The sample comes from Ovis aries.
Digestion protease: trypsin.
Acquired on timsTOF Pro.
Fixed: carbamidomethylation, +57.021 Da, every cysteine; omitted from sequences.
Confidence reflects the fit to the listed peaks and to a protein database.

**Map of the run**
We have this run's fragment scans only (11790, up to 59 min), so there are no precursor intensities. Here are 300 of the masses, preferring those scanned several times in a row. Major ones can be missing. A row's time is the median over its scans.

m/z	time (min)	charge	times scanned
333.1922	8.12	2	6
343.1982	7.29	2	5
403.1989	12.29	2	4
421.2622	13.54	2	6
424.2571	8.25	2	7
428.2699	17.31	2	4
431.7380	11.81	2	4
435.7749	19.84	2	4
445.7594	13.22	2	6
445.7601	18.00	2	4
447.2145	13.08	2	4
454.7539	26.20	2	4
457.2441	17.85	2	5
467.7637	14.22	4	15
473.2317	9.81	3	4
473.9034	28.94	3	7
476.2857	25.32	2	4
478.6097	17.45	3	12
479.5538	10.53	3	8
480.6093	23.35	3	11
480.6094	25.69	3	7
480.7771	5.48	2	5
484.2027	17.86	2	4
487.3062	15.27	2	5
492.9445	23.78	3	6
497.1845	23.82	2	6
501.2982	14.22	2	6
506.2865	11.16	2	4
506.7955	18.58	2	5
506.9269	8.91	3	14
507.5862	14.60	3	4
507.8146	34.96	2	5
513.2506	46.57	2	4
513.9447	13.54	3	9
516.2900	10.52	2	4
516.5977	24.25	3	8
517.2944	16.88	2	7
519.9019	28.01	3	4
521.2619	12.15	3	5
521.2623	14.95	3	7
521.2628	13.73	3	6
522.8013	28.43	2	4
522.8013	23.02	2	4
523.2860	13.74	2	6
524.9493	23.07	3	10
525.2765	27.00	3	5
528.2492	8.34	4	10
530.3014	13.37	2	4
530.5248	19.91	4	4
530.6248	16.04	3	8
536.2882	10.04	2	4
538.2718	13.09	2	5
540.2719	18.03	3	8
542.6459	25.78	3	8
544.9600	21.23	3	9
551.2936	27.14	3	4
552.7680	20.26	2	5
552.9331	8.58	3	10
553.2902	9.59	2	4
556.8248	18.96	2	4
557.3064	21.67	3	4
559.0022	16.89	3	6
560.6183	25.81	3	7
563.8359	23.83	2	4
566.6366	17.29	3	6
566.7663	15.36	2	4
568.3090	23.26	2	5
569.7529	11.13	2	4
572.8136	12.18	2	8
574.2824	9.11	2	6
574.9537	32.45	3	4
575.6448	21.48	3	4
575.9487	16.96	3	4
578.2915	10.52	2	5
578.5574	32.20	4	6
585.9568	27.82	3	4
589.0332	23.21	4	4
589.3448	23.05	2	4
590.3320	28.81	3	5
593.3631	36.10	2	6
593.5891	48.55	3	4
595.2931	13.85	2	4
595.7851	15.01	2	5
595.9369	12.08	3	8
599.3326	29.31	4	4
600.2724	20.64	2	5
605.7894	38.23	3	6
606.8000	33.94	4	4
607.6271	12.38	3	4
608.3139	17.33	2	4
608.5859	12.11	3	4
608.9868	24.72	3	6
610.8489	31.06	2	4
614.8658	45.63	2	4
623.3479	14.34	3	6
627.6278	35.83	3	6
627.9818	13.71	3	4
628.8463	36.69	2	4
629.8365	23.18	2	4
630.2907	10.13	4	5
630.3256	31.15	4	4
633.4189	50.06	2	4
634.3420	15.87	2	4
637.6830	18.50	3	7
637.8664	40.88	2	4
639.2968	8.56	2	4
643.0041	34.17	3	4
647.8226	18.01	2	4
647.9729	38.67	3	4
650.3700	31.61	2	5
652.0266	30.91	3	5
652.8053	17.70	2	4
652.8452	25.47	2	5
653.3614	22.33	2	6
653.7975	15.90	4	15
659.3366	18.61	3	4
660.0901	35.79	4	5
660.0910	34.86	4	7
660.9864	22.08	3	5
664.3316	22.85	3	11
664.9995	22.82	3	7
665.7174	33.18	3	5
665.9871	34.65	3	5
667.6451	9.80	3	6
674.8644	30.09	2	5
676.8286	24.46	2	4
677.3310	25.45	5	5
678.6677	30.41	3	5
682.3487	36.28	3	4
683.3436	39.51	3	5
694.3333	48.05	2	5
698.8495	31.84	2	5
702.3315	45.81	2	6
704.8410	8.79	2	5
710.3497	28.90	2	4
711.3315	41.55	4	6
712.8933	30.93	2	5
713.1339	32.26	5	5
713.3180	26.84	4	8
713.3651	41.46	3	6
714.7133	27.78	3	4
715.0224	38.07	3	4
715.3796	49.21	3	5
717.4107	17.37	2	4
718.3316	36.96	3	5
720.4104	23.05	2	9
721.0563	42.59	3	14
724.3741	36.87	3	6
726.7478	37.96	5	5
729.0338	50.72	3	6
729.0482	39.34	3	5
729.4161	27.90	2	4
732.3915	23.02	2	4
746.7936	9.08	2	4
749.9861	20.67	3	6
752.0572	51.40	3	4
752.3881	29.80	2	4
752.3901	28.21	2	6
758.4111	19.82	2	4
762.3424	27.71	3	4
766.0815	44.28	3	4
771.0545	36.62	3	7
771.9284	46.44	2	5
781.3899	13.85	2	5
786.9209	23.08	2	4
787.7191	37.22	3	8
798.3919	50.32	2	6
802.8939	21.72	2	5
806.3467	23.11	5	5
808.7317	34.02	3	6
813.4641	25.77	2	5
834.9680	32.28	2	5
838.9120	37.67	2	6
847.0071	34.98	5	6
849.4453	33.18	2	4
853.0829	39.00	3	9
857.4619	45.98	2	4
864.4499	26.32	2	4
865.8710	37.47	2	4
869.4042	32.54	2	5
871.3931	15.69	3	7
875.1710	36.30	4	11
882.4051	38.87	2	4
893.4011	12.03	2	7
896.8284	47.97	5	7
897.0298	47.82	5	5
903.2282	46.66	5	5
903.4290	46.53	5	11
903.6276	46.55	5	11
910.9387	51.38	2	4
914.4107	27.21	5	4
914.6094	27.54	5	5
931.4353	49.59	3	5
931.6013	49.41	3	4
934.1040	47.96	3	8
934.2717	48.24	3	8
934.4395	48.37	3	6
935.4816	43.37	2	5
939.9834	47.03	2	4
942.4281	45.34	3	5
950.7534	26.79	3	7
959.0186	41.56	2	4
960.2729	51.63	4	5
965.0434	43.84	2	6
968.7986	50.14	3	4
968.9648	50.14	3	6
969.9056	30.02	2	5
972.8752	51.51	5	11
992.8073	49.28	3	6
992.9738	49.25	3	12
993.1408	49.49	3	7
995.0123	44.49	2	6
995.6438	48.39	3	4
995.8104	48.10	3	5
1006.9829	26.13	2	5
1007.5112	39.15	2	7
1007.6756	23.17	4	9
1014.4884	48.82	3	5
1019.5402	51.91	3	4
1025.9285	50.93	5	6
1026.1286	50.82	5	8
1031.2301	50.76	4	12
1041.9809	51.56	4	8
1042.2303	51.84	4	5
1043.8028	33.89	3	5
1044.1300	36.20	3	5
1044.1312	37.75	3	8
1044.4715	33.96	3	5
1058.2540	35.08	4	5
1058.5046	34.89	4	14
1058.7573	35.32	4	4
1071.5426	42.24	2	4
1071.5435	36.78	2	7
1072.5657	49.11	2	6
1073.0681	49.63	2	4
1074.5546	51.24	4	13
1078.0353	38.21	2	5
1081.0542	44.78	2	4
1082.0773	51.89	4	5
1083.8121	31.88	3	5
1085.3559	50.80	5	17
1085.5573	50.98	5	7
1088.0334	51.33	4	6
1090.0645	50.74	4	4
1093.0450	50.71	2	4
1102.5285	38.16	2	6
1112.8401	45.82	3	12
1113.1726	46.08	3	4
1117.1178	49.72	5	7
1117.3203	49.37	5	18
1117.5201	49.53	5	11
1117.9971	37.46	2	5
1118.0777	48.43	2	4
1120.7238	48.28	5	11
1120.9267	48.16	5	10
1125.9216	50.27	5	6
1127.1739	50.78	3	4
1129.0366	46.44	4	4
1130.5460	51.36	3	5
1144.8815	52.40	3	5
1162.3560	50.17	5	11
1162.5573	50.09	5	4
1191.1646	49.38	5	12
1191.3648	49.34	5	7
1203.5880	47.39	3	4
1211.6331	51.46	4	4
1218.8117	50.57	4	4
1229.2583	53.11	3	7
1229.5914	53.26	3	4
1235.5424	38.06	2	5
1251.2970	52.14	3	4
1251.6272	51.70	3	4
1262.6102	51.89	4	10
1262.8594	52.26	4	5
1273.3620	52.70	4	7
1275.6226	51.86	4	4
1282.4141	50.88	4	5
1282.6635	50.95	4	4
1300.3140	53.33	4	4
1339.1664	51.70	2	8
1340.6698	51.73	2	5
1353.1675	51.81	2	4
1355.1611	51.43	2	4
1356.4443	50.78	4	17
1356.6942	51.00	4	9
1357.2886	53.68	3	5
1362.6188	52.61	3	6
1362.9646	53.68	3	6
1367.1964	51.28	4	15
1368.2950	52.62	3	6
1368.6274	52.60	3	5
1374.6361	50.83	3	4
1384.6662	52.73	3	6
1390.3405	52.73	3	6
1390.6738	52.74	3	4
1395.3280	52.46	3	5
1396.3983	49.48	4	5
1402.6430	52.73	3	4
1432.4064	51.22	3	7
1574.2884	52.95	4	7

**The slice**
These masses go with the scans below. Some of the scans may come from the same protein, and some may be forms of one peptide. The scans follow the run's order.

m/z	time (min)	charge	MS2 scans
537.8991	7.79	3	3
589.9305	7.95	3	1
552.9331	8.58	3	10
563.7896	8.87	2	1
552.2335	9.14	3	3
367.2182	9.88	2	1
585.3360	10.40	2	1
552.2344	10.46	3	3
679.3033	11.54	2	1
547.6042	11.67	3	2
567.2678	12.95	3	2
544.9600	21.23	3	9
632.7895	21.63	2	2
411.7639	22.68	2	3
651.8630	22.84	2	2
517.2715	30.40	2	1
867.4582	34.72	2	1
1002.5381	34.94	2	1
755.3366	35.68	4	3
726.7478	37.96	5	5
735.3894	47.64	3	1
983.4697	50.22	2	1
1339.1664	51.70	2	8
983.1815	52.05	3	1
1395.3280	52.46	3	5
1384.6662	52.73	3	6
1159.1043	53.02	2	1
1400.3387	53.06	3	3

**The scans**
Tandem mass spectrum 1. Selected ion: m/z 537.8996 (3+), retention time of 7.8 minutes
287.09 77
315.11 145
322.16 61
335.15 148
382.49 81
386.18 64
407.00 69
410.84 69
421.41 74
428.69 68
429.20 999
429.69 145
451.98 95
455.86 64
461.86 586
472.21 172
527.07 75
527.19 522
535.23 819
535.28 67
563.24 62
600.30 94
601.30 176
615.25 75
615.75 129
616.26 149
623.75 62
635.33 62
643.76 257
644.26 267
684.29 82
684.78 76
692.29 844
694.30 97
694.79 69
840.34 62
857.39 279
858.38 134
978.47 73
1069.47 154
Proposed peptide: VEPGCPDPCKHCR, probability 99%
Ion assignments: 335.15 -> y2; 472.21 -> y3; 600.30 -> y4; 857.39 -> y6; 429.20 -> y6++; 1069.47 -> y8; 535.23 -> y8++; 615.25 -> y9++; 643.76 -> y10++; 692.29 -> y11++; 461.86 -> y11+++; 315.11 -> int PGC; 527.19 -> int PGCPD; 644.26 -> y10++ 13C

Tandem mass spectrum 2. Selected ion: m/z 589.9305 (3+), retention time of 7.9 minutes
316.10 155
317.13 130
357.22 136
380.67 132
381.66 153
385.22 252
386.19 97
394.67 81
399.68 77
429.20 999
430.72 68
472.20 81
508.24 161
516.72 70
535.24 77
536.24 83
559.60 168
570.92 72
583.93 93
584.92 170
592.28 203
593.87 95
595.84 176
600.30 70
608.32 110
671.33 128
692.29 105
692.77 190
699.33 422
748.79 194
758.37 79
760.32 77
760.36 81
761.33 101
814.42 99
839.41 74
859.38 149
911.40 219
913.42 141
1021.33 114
Compared with scan 1, this peptide measures about 156.09 Da heavier. Shared peaks include scan 1's y3, y4, y6++, y8++ and y11++.
Proposed peptide: RVEPGCPDPCKHCR, probability 90%
Ion assignments: 472.20 -> y3; 600.30 -> y4; 760.32 -> y5; 380.67 -> y5++; 429.20 -> y6++; 535.24 -> y8++; 692.29 -> y11++; 385.22 -> b3; 699.33 -> b6; 911.40 -> b8; 357.22 -> a3; 671.33 -> a6; 583.93 -> precursor-H2O+++; 386.19 -> int PCK

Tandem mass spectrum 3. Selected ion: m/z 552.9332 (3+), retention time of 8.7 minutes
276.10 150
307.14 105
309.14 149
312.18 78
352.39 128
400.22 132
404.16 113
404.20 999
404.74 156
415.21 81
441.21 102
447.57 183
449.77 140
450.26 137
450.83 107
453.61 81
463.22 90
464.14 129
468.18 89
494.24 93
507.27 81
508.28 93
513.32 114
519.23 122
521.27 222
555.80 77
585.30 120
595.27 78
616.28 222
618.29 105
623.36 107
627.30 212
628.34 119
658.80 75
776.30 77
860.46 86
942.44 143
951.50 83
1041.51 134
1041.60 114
Proposed peptide: VDKRVEPGCPDPCK, probability 90%
Ion assignments: 307.14 -> y2; 404.20 -> y3; 519.23 -> y4; 616.28 -> y5; 776.30 -> y6; 1041.51 -> b9; 521.27 -> b9++; 627.30 -> b11++; 618.29 -> b11-H2O++

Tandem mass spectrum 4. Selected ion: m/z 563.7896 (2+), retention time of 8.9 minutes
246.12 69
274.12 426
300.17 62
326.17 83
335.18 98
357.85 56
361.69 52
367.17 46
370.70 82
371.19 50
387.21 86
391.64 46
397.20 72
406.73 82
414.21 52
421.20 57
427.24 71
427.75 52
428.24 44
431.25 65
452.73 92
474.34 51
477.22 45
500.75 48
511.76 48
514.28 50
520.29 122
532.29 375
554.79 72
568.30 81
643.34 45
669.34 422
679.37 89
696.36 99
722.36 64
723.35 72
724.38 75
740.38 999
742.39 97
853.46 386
Proposed peptide: SWIAHTQQR, probability 99%
Ion assignments: 532.29 -> y4; 669.34 -> y5; 335.18 -> y5++; 740.38 -> y6; 370.70 -> y6++; 853.46 -> y7; 427.24 -> y7++; 520.29 -> y8++; 274.12 -> b2; 387.21 -> b3; 696.36 -> b6; 414.21 -> y3-NH3; 514.28 -> y4-H2O; 326.17 -> y5-H2O++; 722.36 -> y6-H2O; 723.35 -> y6-NH3; 361.69 -> y6-H2O++; 511.76 -> y8-NH3++; 246.12 -> a2; 554.79 -> precursor-H2O++

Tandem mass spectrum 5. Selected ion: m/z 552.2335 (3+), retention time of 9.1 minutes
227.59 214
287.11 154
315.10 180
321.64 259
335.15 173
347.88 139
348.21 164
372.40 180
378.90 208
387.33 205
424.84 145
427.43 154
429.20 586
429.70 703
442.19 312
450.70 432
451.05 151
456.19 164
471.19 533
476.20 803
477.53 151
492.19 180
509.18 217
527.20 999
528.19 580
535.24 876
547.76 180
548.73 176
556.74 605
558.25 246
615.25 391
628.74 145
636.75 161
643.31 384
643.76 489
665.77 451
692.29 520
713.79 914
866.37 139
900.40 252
Compared with scan 1, the neutral mass is about 43.00 Da heavier. Shared peaks include that scan's y2, y6++, y8++, y9++, y10++ and y11++.
Proposed peptide: [Carbamyl]-VEPGCPDPCKHCR, probability 80%; or VEPGCPDPCK[Carbamyl]HCR, probability 5%
Ion assignments (first sequence): 335.15 -> y2; 429.20 -> y6++; 535.24 -> y8++; 615.25 -> y9++; 643.76 -> y10++; 692.29 -> y11++; 527.20 -> int PGCPD

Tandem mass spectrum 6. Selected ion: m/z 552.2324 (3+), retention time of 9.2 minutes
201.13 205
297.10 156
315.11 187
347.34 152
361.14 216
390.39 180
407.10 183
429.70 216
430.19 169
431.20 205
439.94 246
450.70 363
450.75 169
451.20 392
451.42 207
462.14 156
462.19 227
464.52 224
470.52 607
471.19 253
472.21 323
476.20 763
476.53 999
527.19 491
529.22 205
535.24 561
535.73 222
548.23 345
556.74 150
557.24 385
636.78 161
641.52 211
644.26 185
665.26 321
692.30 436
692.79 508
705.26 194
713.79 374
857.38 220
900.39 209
Proposed peptide: VEPGCPDPCK[Carbamyl]HCR, probability 40%; or none of these, probability 60%
Ion assignments: 472.21 -> y3; 900.39 -> y6; 450.70 -> y6++; 556.74 -> y8++; 665.26 -> y10++; 713.79 -> y11++; 476.20 -> y11+++; 548.23 -> y8-NH3++; 201.13 -> a2; 451.20 -> y6++ 13C; 476.53 -> y11+++ 13C

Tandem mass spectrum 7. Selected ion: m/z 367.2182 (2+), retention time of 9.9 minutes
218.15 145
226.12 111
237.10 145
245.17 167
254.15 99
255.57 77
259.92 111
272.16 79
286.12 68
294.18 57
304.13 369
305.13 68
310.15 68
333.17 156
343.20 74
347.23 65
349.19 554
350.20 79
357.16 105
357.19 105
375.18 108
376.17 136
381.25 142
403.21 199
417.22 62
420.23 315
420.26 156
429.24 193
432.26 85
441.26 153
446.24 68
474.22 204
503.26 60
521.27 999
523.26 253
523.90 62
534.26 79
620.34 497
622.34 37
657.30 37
Proposed peptide: IVTAMAK, probability 99%
Ion assignments: 218.15 -> y2; 349.19 -> y3; 420.23 -> y4; 521.27 -> y5; 620.34 -> y6; 503.26 -> y5-H2O; 254.15 -> int VTA-H2O; 272.16 -> int VTA; 286.12 -> int TAM-H2O; 304.13 -> int TAM

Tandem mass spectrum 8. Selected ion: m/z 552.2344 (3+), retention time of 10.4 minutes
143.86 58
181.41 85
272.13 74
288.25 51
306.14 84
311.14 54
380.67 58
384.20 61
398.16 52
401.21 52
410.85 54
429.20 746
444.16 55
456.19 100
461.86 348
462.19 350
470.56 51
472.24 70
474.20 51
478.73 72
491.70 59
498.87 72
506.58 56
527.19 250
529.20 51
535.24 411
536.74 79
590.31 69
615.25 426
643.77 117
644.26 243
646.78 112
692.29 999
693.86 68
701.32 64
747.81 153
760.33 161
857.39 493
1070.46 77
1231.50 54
Relative to scan 1, the neutral mass is about 43.00 Da heavier. Recurring here: scan 1's y6, y6++, y8++, y9++, y10++, y11++ and y11+++.
Proposed peptide: [Carbamyl]-VEPGCPDPCKHCR, probability 85%; or none of these, probability 15%
Ion assignments: 760.33 -> y5; 380.67 -> y5++; 857.39 -> y6; 429.20 -> y6++; 535.24 -> y8++; 615.25 -> y9++; 643.77 -> y10++; 692.29 -> y11++; 461.86 -> y11+++; 272.13 -> b2; 747.81 -> y12-H2O++; 444.16 -> int EPGC; 527.19 -> int PGCPD; 462.19 -> y11+++ 13C

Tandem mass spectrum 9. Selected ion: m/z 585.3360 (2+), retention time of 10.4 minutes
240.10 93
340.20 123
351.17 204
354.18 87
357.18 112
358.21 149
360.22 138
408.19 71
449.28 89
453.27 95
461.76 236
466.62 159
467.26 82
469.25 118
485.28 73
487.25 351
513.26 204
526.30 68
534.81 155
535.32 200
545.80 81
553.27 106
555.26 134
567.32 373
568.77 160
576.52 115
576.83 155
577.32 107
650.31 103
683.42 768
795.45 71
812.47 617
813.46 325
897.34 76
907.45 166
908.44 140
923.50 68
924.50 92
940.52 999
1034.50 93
Proposed peptide: TKQEVPVNVR, probability 90%
Ion assignments: 683.42 -> y6; 812.47 -> y7; 940.52 -> y8; 534.81 -> y9++; 358.21 -> b3; 487.25 -> b4; 567.32 -> y5-NH3; 923.50 -> y8-NH3; 461.76 -> y8-H2O++; 526.30 -> y9-NH3++; 340.20 -> b3-H2O; 469.25 -> b4-H2O; 576.83 -> precursor-NH3++; 357.18 -> int QEV; 485.28 -> int KQEV

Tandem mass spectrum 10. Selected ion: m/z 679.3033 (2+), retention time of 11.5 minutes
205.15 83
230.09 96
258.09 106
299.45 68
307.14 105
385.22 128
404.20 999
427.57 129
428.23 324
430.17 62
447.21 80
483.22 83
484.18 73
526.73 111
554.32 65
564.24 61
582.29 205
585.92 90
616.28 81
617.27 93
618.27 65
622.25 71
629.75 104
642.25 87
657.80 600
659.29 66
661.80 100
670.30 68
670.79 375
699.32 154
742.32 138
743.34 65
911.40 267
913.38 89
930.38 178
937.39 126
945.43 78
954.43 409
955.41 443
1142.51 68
Proposed peptide: [Carbamyl]-RVEPGCPDPCK, probability 25%; or none of these, probability 75%
Ion assignments: 404.20 -> y3; 616.28 -> y5; 930.38 -> y8; 428.23 -> b3; 582.29 -> b5; 742.32 -> b6; 954.43 -> b8; 937.39 -> b8-NH3; 670.30 -> precursor-H2O++; 670.79 -> precursor-NH3++; 258.09 -> int CP

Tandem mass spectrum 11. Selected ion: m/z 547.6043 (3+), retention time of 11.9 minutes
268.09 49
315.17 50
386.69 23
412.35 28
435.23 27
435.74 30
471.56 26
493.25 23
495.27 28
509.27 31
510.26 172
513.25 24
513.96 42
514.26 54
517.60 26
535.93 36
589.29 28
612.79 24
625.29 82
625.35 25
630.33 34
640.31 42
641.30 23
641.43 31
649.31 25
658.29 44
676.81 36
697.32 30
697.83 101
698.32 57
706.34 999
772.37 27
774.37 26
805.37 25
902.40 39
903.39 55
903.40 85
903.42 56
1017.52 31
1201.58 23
Proposed peptide: TKPREEQFN[Deamidated]STFR, probability 75%; or none of these, probability 25%
Ion assignments: 510.26 -> y4; 625.29 -> y5; 772.37 -> y6; 386.69 -> y6++; 706.34 -> y11++; 435.23 -> b7++; 493.25 -> y4-NH3; 649.31 -> y10-NH3++; 697.32 -> y11-H2O++; 697.83 -> y11-NH3++; 640.31 -> int PREEQ

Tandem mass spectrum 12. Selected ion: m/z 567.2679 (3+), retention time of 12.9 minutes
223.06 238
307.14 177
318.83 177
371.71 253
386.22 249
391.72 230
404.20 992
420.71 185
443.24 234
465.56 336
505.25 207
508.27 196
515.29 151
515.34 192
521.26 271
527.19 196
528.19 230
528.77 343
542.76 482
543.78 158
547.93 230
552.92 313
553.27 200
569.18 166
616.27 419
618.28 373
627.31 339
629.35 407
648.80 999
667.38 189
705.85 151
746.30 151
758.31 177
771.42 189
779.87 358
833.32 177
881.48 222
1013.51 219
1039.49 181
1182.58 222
Proposed peptide: [Carbamyl]-VDKRVEPGCPDPCK, probability 30%; or none of these, probability 70%
Ion assignments: 307.14 -> y2; 404.20 -> y3; 616.27 -> y5; 833.32 -> y7; 542.76 -> b9++; 648.80 -> b11++; 758.31 -> y6-H2O; 527.19 -> int PGCPD

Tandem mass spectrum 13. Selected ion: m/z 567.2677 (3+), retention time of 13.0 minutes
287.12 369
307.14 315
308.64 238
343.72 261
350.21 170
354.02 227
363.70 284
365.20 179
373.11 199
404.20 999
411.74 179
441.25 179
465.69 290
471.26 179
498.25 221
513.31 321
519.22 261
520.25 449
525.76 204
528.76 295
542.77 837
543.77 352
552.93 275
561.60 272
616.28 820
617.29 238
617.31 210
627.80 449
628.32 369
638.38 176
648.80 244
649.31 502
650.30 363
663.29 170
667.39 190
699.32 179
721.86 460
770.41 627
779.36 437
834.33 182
Relative to scan 3, the neutral mass is about 43.00 Da heavier. Shared peaks include scan 3's y2, y3, y4 and y5. Moved by the same mass, divided by the ion's charge: that scan's b9++ to 542.77, b11++ to 648.80.
Proposed peptide: [Carbamyl]-VDKRVEPGCPDPCK, probability 80%; or none of these, probability 20%
Ion assignments: 307.14 -> y2; 404.20 -> y3; 519.22 -> y4; 616.28 -> y5; 308.64 -> y5++; 465.69 -> y8++; 721.86 -> y12++; 779.36 -> y13++; 770.41 -> b6; 542.77 -> b9++; 648.80 -> b11++; 561.60 -> precursor-NH3+++; 373.11 -> int CPD; 513.31 -> int KRVE

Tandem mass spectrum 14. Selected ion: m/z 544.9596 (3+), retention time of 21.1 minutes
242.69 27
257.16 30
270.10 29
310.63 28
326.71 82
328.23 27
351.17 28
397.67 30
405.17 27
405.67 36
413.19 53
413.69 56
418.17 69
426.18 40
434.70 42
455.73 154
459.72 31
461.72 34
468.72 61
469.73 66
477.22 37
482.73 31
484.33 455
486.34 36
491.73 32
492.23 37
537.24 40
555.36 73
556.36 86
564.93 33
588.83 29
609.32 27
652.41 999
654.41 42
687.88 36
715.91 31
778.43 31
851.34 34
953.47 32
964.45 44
Proposed peptide: [Carbamyl]-CKVHNEGLPAPIVR, probability 25%; or CK[Carbamyl]VHNEGLPAPIVR, probability 10%; or none of these, probability 65%
Ion assignments (first sequence): 484.33 -> y4; 555.36 -> y5; 652.41 -> y6; 326.71 -> y6++; 434.70 -> b7++; 257.16 -> y2-NH3; 397.67 -> b6-NH3++; 851.34 -> b7-NH3; 426.18 -> b7-NH3++

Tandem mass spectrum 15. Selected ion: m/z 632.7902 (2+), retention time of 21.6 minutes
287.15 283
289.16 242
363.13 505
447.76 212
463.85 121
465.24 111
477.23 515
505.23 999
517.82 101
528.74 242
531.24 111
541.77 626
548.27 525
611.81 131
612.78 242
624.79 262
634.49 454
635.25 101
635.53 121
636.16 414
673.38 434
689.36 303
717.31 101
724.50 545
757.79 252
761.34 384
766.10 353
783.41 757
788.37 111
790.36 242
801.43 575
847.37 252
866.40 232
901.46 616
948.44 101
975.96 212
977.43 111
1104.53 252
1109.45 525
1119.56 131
Proposed peptide: [Acetyl]-MFRAPDSEGGR, probability 99%
Ion assignments: 289.16 -> y3; 505.23 -> y5; 717.31 -> y7; 788.37 -> y8; 477.23 -> b3; 548.27 -> b4; 847.37 -> b7; 531.24 -> b4-NH3

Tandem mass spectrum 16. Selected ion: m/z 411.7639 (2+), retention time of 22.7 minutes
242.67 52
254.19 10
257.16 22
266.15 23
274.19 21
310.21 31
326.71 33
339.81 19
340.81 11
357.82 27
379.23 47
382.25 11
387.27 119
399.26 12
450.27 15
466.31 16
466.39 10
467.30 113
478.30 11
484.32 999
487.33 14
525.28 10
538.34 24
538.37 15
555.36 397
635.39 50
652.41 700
Proposed peptide: GLPAPIVR, probability 99%
Ion assignments: 387.27 -> y3; 484.32 -> y4; 242.67 -> y4++; 555.36 -> y5; 652.41 -> y6; 326.71 -> y6++; 257.16 -> y2-NH3; 466.31 -> y4-H2O; 467.30 -> y4-NH3; 538.34 -> y5-NH3; 635.39 -> y6-NH3; 266.15 -> int PAP; 310.21 -> int PIV; 379.23 -> int LPAP; 478.30 -> int PAPIV

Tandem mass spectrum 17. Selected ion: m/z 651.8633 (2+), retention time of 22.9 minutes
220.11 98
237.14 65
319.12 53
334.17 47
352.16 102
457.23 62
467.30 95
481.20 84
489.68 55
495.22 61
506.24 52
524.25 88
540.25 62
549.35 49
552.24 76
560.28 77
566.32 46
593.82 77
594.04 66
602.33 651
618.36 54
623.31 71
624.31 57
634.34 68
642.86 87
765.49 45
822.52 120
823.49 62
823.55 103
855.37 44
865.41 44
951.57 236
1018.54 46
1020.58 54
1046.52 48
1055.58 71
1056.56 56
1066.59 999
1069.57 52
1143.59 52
Proposed peptide: VHN[Deamidated]EGLPAPIVR, probability 85%; or none of these, probability 15%
Ion assignments: 765.49 -> y7; 822.52 -> y8; 951.57 -> y9; 1066.59 -> y10; 602.33 -> y11++; 237.14 -> b2; 352.16 -> b3; 481.20 -> b4; 467.30 -> y4-NH3; 593.82 -> y11-NH3++; 642.86 -> precursor-H2O++

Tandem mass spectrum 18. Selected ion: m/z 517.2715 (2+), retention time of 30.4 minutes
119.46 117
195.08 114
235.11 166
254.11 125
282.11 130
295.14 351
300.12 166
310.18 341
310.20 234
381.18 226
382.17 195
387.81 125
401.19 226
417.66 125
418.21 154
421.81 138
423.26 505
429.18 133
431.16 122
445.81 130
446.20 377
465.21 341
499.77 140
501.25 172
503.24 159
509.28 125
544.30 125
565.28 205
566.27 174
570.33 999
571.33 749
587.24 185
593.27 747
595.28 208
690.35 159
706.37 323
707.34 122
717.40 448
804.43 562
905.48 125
Proposed peptide: QTSFFLYK, probability 99%
Ion assignments: 310.18 -> y2; 423.26 -> y3; 570.33 -> y4; 717.40 -> y5; 804.43 -> y6; 905.48 -> y7; 300.12 -> b3-NH3; 446.20 -> b4-H2O; 593.27 -> b5-H2O; 707.34 -> b6-NH3; 235.11 -> int SF; 295.14 -> int FF

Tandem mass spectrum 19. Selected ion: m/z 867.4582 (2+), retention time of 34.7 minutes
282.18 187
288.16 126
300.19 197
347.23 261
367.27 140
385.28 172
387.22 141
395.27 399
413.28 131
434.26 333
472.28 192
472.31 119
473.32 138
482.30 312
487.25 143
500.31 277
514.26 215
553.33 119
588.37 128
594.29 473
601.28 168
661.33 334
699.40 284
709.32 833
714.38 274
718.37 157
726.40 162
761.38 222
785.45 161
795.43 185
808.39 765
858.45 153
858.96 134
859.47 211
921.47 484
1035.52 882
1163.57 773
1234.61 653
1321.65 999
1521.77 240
Proposed peptide: LVSLSAQNLVDCSTVK, probability 99%
Ion assignments: 347.23 -> y3; 434.26 -> y4; 594.29 -> y5; 709.32 -> y6; 808.39 -> y7; 921.47 -> y8; 1035.52 -> y9; 1163.57 -> y10; 1234.61 -> y11; 1321.65 -> y12; 661.33 -> y12++; 1521.77 -> y14; 761.38 -> y14++; 300.19 -> b3; 413.28 -> b4; 500.31 -> b5; 699.40 -> b7; 282.18 -> b3-H2O; 395.27 -> b4-H2O; 482.30 -> b5-H2O; 553.33 -> b6-H2O; 795.43 -> b8-H2O; 385.28 -> a4; 472.31 -> a5; 858.45 -> precursor-H2O++; 858.96 -> precursor-NH3++; 387.22 -> int VSLS

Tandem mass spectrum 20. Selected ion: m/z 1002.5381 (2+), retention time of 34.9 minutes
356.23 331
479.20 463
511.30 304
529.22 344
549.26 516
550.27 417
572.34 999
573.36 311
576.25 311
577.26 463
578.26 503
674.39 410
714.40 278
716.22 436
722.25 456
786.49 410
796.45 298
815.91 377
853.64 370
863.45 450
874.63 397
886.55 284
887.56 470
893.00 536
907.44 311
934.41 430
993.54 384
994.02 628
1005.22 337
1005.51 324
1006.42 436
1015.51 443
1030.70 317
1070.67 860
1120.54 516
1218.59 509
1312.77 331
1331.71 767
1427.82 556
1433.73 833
Proposed peptide: YGGAEVDELGKVLTPTQVK, probability 90%
Ion assignments: 572.34 -> y5; 1070.67 -> y10; 1312.77 -> y12; 1427.82 -> y13; 714.40 -> y13++; 577.26 -> b6; 934.41 -> b9; 1218.59 -> b12; 1331.71 -> b13; 815.91 -> b16++; 356.23 -> y3-H2O; 993.54 -> precursor-H2O++; 994.02 -> precursor-NH3++

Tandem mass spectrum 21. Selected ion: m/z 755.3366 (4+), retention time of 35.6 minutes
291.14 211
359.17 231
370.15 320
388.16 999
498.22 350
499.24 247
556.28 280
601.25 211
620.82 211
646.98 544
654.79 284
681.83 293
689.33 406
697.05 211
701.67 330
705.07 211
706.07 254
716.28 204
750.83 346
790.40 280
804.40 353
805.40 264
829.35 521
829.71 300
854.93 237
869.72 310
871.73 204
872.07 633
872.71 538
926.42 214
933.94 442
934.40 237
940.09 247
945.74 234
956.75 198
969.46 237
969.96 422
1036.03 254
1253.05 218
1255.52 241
Proposed peptide: NSWQEGDTYACVVMHEALHNHYTQK, probability 90%
Ion assignments: 790.40 -> y6; 556.28 -> y9++; 620.82 -> y10++; 689.33 -> y11++; 804.40 -> y13++; 933.94 -> y15++; 969.46 -> y16++; 705.07 -> y23++++; 388.16 -> b3; 370.15 -> b3-H2O; 498.22 -> b4-H2O; 750.83 -> precursor-H2O++++; 359.17 -> int CVV; 969.96 -> y16++ 13C

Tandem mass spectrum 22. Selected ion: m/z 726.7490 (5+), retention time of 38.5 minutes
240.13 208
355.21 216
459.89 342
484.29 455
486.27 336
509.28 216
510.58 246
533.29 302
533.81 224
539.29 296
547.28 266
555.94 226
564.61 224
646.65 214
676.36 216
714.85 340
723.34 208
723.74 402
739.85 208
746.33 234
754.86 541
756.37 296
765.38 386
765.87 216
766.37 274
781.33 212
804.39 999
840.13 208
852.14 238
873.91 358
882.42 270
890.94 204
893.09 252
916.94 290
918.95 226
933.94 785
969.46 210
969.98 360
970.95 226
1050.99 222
Relative to scan 21, this peptide measures about 611.39 Da heavier. Recurring here: scan 21's y13++, y15++ and y16++.
Proposed peptide: LRVDKNSWQEGDTYACVVMHEALHNHYTQK, probability 90%
Ion assignments: 539.29 -> y4; 459.89 -> y11+++; 754.86 -> y12++; 804.39 -> y13++; 933.94 -> y15++; 969.46 -> y16++; 1050.99 -> y17++; 484.29 -> b4; 714.85 -> b12++; 510.58 -> b13+++; 882.42 -> b15++; 547.28 -> y9-H2O++; 746.33 -> y12-NH3++; 355.21 -> b6-NH3++; 756.37 -> b13-H2O++; 873.91 -> b15-NH3++; 723.34 -> precursor-NH3^5

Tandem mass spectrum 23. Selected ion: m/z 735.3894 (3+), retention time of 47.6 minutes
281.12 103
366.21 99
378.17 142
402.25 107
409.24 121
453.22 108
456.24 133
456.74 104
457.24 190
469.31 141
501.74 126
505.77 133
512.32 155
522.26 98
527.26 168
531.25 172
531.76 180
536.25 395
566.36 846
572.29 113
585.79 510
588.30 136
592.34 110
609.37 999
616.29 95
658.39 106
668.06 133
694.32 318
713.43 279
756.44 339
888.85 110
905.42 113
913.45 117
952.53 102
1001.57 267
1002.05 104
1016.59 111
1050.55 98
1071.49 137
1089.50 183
Proposed peptide: CPPPELPGGPSVFIFPPK[Carbamyl]PK, probability 30%; or CPPPELPGGPSVFIFPPKPK[Carbamyl], probability 10%; or none of these, probability 60%
Ion assignments (first sequence): 512.32 -> y4; 609.37 -> y5; 756.44 -> y6; 1016.59 -> y8; 694.32 -> b6; 905.42 -> b9; 1089.50 -> b11; 592.34 -> y5-NH3; 1071.49 -> b11-H2O; 366.21 -> int PPK[Carbamyl]

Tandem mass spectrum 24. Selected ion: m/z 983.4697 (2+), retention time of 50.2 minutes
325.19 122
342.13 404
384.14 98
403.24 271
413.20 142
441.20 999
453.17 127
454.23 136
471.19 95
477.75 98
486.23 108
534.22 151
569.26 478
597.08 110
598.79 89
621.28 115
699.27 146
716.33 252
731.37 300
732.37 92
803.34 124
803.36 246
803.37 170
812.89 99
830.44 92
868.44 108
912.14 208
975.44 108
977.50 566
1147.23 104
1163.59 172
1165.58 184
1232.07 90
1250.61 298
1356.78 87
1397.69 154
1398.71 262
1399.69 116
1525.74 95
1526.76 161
Proposed peptide: DPEVQFSWFVDNVEVR, probability 99%
Ion assignments: 403.24 -> y3; 731.37 -> y6; 830.44 -> y7; 977.50 -> y8; 1163.59 -> y9; 1250.61 -> y10; 1397.69 -> y11; 1525.74 -> y12; 812.89 -> y13++; 342.13 -> b3; 441.20 -> b4; 569.26 -> b5; 716.33 -> b6; 803.36 -> b7; 868.44 -> y14-H2O++; 413.20 -> a4

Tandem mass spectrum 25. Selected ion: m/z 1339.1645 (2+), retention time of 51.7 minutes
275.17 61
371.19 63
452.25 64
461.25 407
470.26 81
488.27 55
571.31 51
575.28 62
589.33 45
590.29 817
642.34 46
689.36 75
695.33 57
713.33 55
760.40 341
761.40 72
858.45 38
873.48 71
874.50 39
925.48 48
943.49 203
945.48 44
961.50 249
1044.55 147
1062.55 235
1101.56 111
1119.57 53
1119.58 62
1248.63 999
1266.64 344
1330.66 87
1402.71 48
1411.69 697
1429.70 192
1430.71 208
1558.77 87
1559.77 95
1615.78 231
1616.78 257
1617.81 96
Proposed peptide: STLSVTCLVTGFYPDYIAVEWQK, probability 99%
Ion assignments: 275.17 -> y2; 461.25 -> y3; 590.29 -> y4; 689.36 -> y5; 760.40 -> y6; 873.48 -> y7; 1248.63 -> y10; 1411.69 -> y11; 1558.77 -> y12; 1615.78 -> y13; 488.27 -> b5; 589.33 -> b6; 961.50 -> b9; 1062.55 -> b10; 1119.57 -> b11; 1266.64 -> b12; 1429.70 -> b13; 371.19 -> b4-H2O; 470.26 -> b5-H2O; 571.31 -> b6-H2O; 943.49 -> b9-H2O; 1044.55 -> b10-H2O; 1101.56 -> b11-H2O; 1330.66 -> precursor-NH3++; 1430.71 -> b13 13C; 1559.77 -> y12 13C; 1616.78 -> y13 13C

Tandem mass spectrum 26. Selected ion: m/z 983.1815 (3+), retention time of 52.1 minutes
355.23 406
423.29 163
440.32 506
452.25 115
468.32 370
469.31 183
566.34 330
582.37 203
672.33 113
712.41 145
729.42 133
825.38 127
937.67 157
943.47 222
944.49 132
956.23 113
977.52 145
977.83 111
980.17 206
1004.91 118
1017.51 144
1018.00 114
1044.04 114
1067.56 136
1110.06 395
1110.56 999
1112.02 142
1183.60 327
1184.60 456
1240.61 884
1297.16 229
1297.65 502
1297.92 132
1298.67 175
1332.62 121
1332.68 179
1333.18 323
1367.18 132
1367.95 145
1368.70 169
Proposed peptide: LGLALNFSVFYYEILNSPEKACSLAK, probability 60%; or none of these, probability 40%
Ion assignments: 943.47 -> y16++; 1110.06 -> y19++; 1183.60 -> y20++; 1240.61 -> y21++; 1297.16 -> y22++; 1332.68 -> y23++; 355.23 -> b4; 468.32 -> b5; 582.37 -> b6; 729.42 -> b7; 712.41 -> b7-NH3; 440.32 -> a5; 977.52 -> precursor-NH3+++; 1110.56 -> y19++ 13C; 1333.18 -> y23++ 13C

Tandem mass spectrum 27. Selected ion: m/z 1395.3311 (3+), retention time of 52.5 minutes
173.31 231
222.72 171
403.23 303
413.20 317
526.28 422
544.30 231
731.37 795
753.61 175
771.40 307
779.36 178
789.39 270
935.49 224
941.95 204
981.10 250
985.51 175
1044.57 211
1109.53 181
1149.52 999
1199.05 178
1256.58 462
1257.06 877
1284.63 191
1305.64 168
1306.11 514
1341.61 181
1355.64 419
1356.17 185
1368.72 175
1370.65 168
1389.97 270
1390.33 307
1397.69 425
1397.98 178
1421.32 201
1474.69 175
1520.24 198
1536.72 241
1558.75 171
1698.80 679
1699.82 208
Proposed peptide: none found

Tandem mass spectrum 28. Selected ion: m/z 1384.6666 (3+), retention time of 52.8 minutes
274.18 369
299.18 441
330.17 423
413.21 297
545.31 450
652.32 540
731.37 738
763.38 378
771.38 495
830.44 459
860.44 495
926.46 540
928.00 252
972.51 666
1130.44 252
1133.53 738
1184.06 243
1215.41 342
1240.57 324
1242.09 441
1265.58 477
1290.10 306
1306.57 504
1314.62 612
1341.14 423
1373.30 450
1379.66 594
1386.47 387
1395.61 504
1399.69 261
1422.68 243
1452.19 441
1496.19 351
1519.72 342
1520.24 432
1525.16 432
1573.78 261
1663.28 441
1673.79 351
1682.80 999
Proposed peptide: DTLTISGTPEVTCVVVDVGQDDPEVQFSWFVDNVEVR, probability 90%
Ion assignments: 274.18 -> y2; 731.37 -> y6; 830.44 -> y7; 763.38 -> y12++; 1133.53 -> y19++; 1240.57 -> y21++; 1290.10 -> y22++; 1519.72 -> y26++; 330.17 -> b3; 1573.78 -> b15; 1379.66 -> y11-H2O; 1673.79 -> y29-NH3++; 413.21 -> b4-H2O; 771.38 -> b8-H2O

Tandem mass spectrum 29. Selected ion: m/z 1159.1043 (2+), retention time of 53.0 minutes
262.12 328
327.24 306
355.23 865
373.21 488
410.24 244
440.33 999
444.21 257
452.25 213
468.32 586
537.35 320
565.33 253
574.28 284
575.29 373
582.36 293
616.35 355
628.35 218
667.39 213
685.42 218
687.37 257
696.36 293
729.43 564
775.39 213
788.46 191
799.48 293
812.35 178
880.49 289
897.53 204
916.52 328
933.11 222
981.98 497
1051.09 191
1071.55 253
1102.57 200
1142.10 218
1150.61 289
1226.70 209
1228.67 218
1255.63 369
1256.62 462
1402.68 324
Proposed peptide: LGLALNFSVFYYEILNSPEK, probability 99%
Ion assignments: 373.21 -> y3; 574.28 -> y5; 687.37 -> y6; 1255.63 -> y10; 1402.68 -> y11; 981.98 -> y16++; 1102.57 -> y19++; 355.23 -> b4; 468.32 -> b5; 582.36 -> b6; 729.43 -> b7; 565.33 -> b6-NH3; 897.53 -> b9-H2O; 1150.61 -> precursor-NH3++; 262.12 -> int NF; 1256.62 -> y10 13C

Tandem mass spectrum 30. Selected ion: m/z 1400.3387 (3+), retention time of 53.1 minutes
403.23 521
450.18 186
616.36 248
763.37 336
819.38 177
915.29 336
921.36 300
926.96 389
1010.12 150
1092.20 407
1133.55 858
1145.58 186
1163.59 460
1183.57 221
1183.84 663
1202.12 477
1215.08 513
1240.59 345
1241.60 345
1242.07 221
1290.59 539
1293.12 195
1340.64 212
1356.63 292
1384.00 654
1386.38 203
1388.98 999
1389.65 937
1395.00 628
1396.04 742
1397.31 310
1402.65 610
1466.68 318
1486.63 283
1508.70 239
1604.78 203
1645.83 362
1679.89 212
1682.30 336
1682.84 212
Proposed peptide: unknown

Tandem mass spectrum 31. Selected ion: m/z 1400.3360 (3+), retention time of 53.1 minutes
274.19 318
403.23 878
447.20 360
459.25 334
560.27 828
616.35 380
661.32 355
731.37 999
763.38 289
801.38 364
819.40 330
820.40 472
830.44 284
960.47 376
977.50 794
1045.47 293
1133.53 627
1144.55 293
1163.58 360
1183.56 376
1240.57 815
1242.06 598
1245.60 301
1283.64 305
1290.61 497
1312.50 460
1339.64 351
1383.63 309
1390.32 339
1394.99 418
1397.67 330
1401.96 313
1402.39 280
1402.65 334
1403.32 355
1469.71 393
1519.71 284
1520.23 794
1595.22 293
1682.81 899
Proposed peptide: DSLMITGTPEVTCVVVDVGQDDP[Oxidation]EVQFSWFVDNVEVR via the M+1 peak, probability 65%; or DSLMITGTP[Oxidation]EVTCVVVDVGQDDPEVQFSWFVDNVEVR via the M+1 peak, probability 25%
Ion assignments (first sequence): 274.19 -> y2; 403.23 -> y3; 616.35 -> y5; 731.37 -> y6; 830.44 -> y7; 977.50 -> y8; 1163.58 -> y9; 1397.67 -> y11; 763.38 -> y12++; 447.20 -> b4; 560.27 -> b5; 661.32 -> b6; 819.40 -> b8; 1045.47 -> b10; 1144.55 -> b11; 1245.60 -> b12; 960.47 -> y8-NH3; 801.38 -> b8-H2O; 820.40 -> b8 13C

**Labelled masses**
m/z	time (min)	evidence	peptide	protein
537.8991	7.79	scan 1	VEPGCPDPCKHCR	Uncharacterized protein (A0AC11DIZ4)
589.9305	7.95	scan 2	RVEPGCPDPCKHCR	Uncharacterized protein (A0AC11DIZ4)
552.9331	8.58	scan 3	VDKRVEPGCPDPCK	Uncharacterized protein (A0AC11DIZ4)
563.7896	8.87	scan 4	SWIAHTQQR	RCN3
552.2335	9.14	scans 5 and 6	[Carbamyl]-VEPGCPDPCKHCR (site uncertain)	Uncharacterized protein (A0AC11DIZ4)
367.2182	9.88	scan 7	IVTAMAK	Enoyl-CoA hydratase, mitochondrial (A0A6P7DD85)
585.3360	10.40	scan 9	TKQEVPVNVR	Cytosolic non-specific dipeptidase (A0A835ZNK0)
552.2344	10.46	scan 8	[Carbamyl]-VEPGCPDPCKHCR	Uncharacterized protein (A0AC11DIZ4)
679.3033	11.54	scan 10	[Carbamyl]-RVEPGCPDPCK (only a guess)	Uncharacterized protein (A0AC11DIZ4), if the peptide is right
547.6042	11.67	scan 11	TKPREEQFN[Deamidated]STFR (uncertain)	Uncharacterized protein (A0AC11DIZ4), if the peptide is right
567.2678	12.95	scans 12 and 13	[Carbamyl]-VDKRVEPGCPDPCK (uncertain)	Uncharacterized protein (A0AC11DIZ4), if the peptide is right
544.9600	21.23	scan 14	[Carbamyl]-CKVHNEGLPAPIVR (only a guess)	Uncharacterized protein (A0AC11DIZ4), if the peptide is right
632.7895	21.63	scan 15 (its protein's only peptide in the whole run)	[Acetyl]-MFRAPDSEGGR	JPT2 (rests on one peptide)
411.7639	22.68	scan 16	GLPAPIVR	Uncharacterized protein (A0AC11DIZ4)
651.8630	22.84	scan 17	VHN[Deamidated]EGLPAPIVR	Uncharacterized protein (A0AC11DIZ4)
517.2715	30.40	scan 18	QTSFFLYK	Aryl hydrocarbon receptor nuclear translocator (A0A836D8A4)
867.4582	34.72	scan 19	LVSLSAQNLVDCSTVK	Aryl hydrocarbon receptor nuclear translocator (A0A836D8A4)
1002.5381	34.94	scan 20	YGGAEVDELGKVLTPTQVK	Phosphatidylethanolamine-binding protein 1 (A0A6P7D8S1)
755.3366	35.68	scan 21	NSWQEGDTYACVVMHEALHNHYTQK	Uncharacterized protein (A0AC11DIZ4)
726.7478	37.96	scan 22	LRVDKNSWQEGDTYACVVMHEALHNHYTQK	Uncharacterized protein (A0AC11DIZ4)
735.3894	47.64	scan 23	CPPPELPGGPSVFIFPPK[Carbamyl]PK (only a guess)	Uncharacterized protein (A0AC11DIZ4), if the peptide is right
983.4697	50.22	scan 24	DPEVQFSWFVDNVEVR	Uncharacterized protein (A0AC11DIZ4)
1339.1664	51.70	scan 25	STLSVTCLVTGFYPDYIAVEWQK	Uncharacterized protein (A0AC11DIZ4)
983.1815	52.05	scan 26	LGLALNFSVFYYEILNSPEKACSLAK (uncertain)	YWHAZ, if the peptide is right
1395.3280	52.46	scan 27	not assigned	-
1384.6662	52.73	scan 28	DTLTISGTPEVTCVVVDVGQDDPEVQFSWFVDNVEVR	Uncharacterized protein (A0AC11DIZ4)
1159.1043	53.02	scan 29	LGLALNFSVFYYEILNSPEK	YWHAZ
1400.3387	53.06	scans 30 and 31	DSLMITGTPEVTCVVVDVGQDDP[Oxidation]EVQFSWFVDNVEVR via the M+1 peak (site uncertain)	Uncharacterized protein (A0AC11DIZ4)

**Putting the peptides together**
- Scans 1, 2, 3, 5, 8, 16, 17, 21, 22, 24, 25, 28 and 31: 11 peptides of Uncharacterized protein (A0AC11DIZ4). These scans cover residues 62-78, 99-135, 173-184, 211-233, 262-291 and 424-460 of its 624 residues. Scans 6, 10, 11, 12, 13, 14 and 23 may belong here too.
- Scans 18 and 19: 2 peptides of Aryl hydrocarbon receptor nuclear translocator (JEQ12_000816, A0A836D8A4). These scans cover residues 1177-1192 and 1274-1281 of its 1349 residues.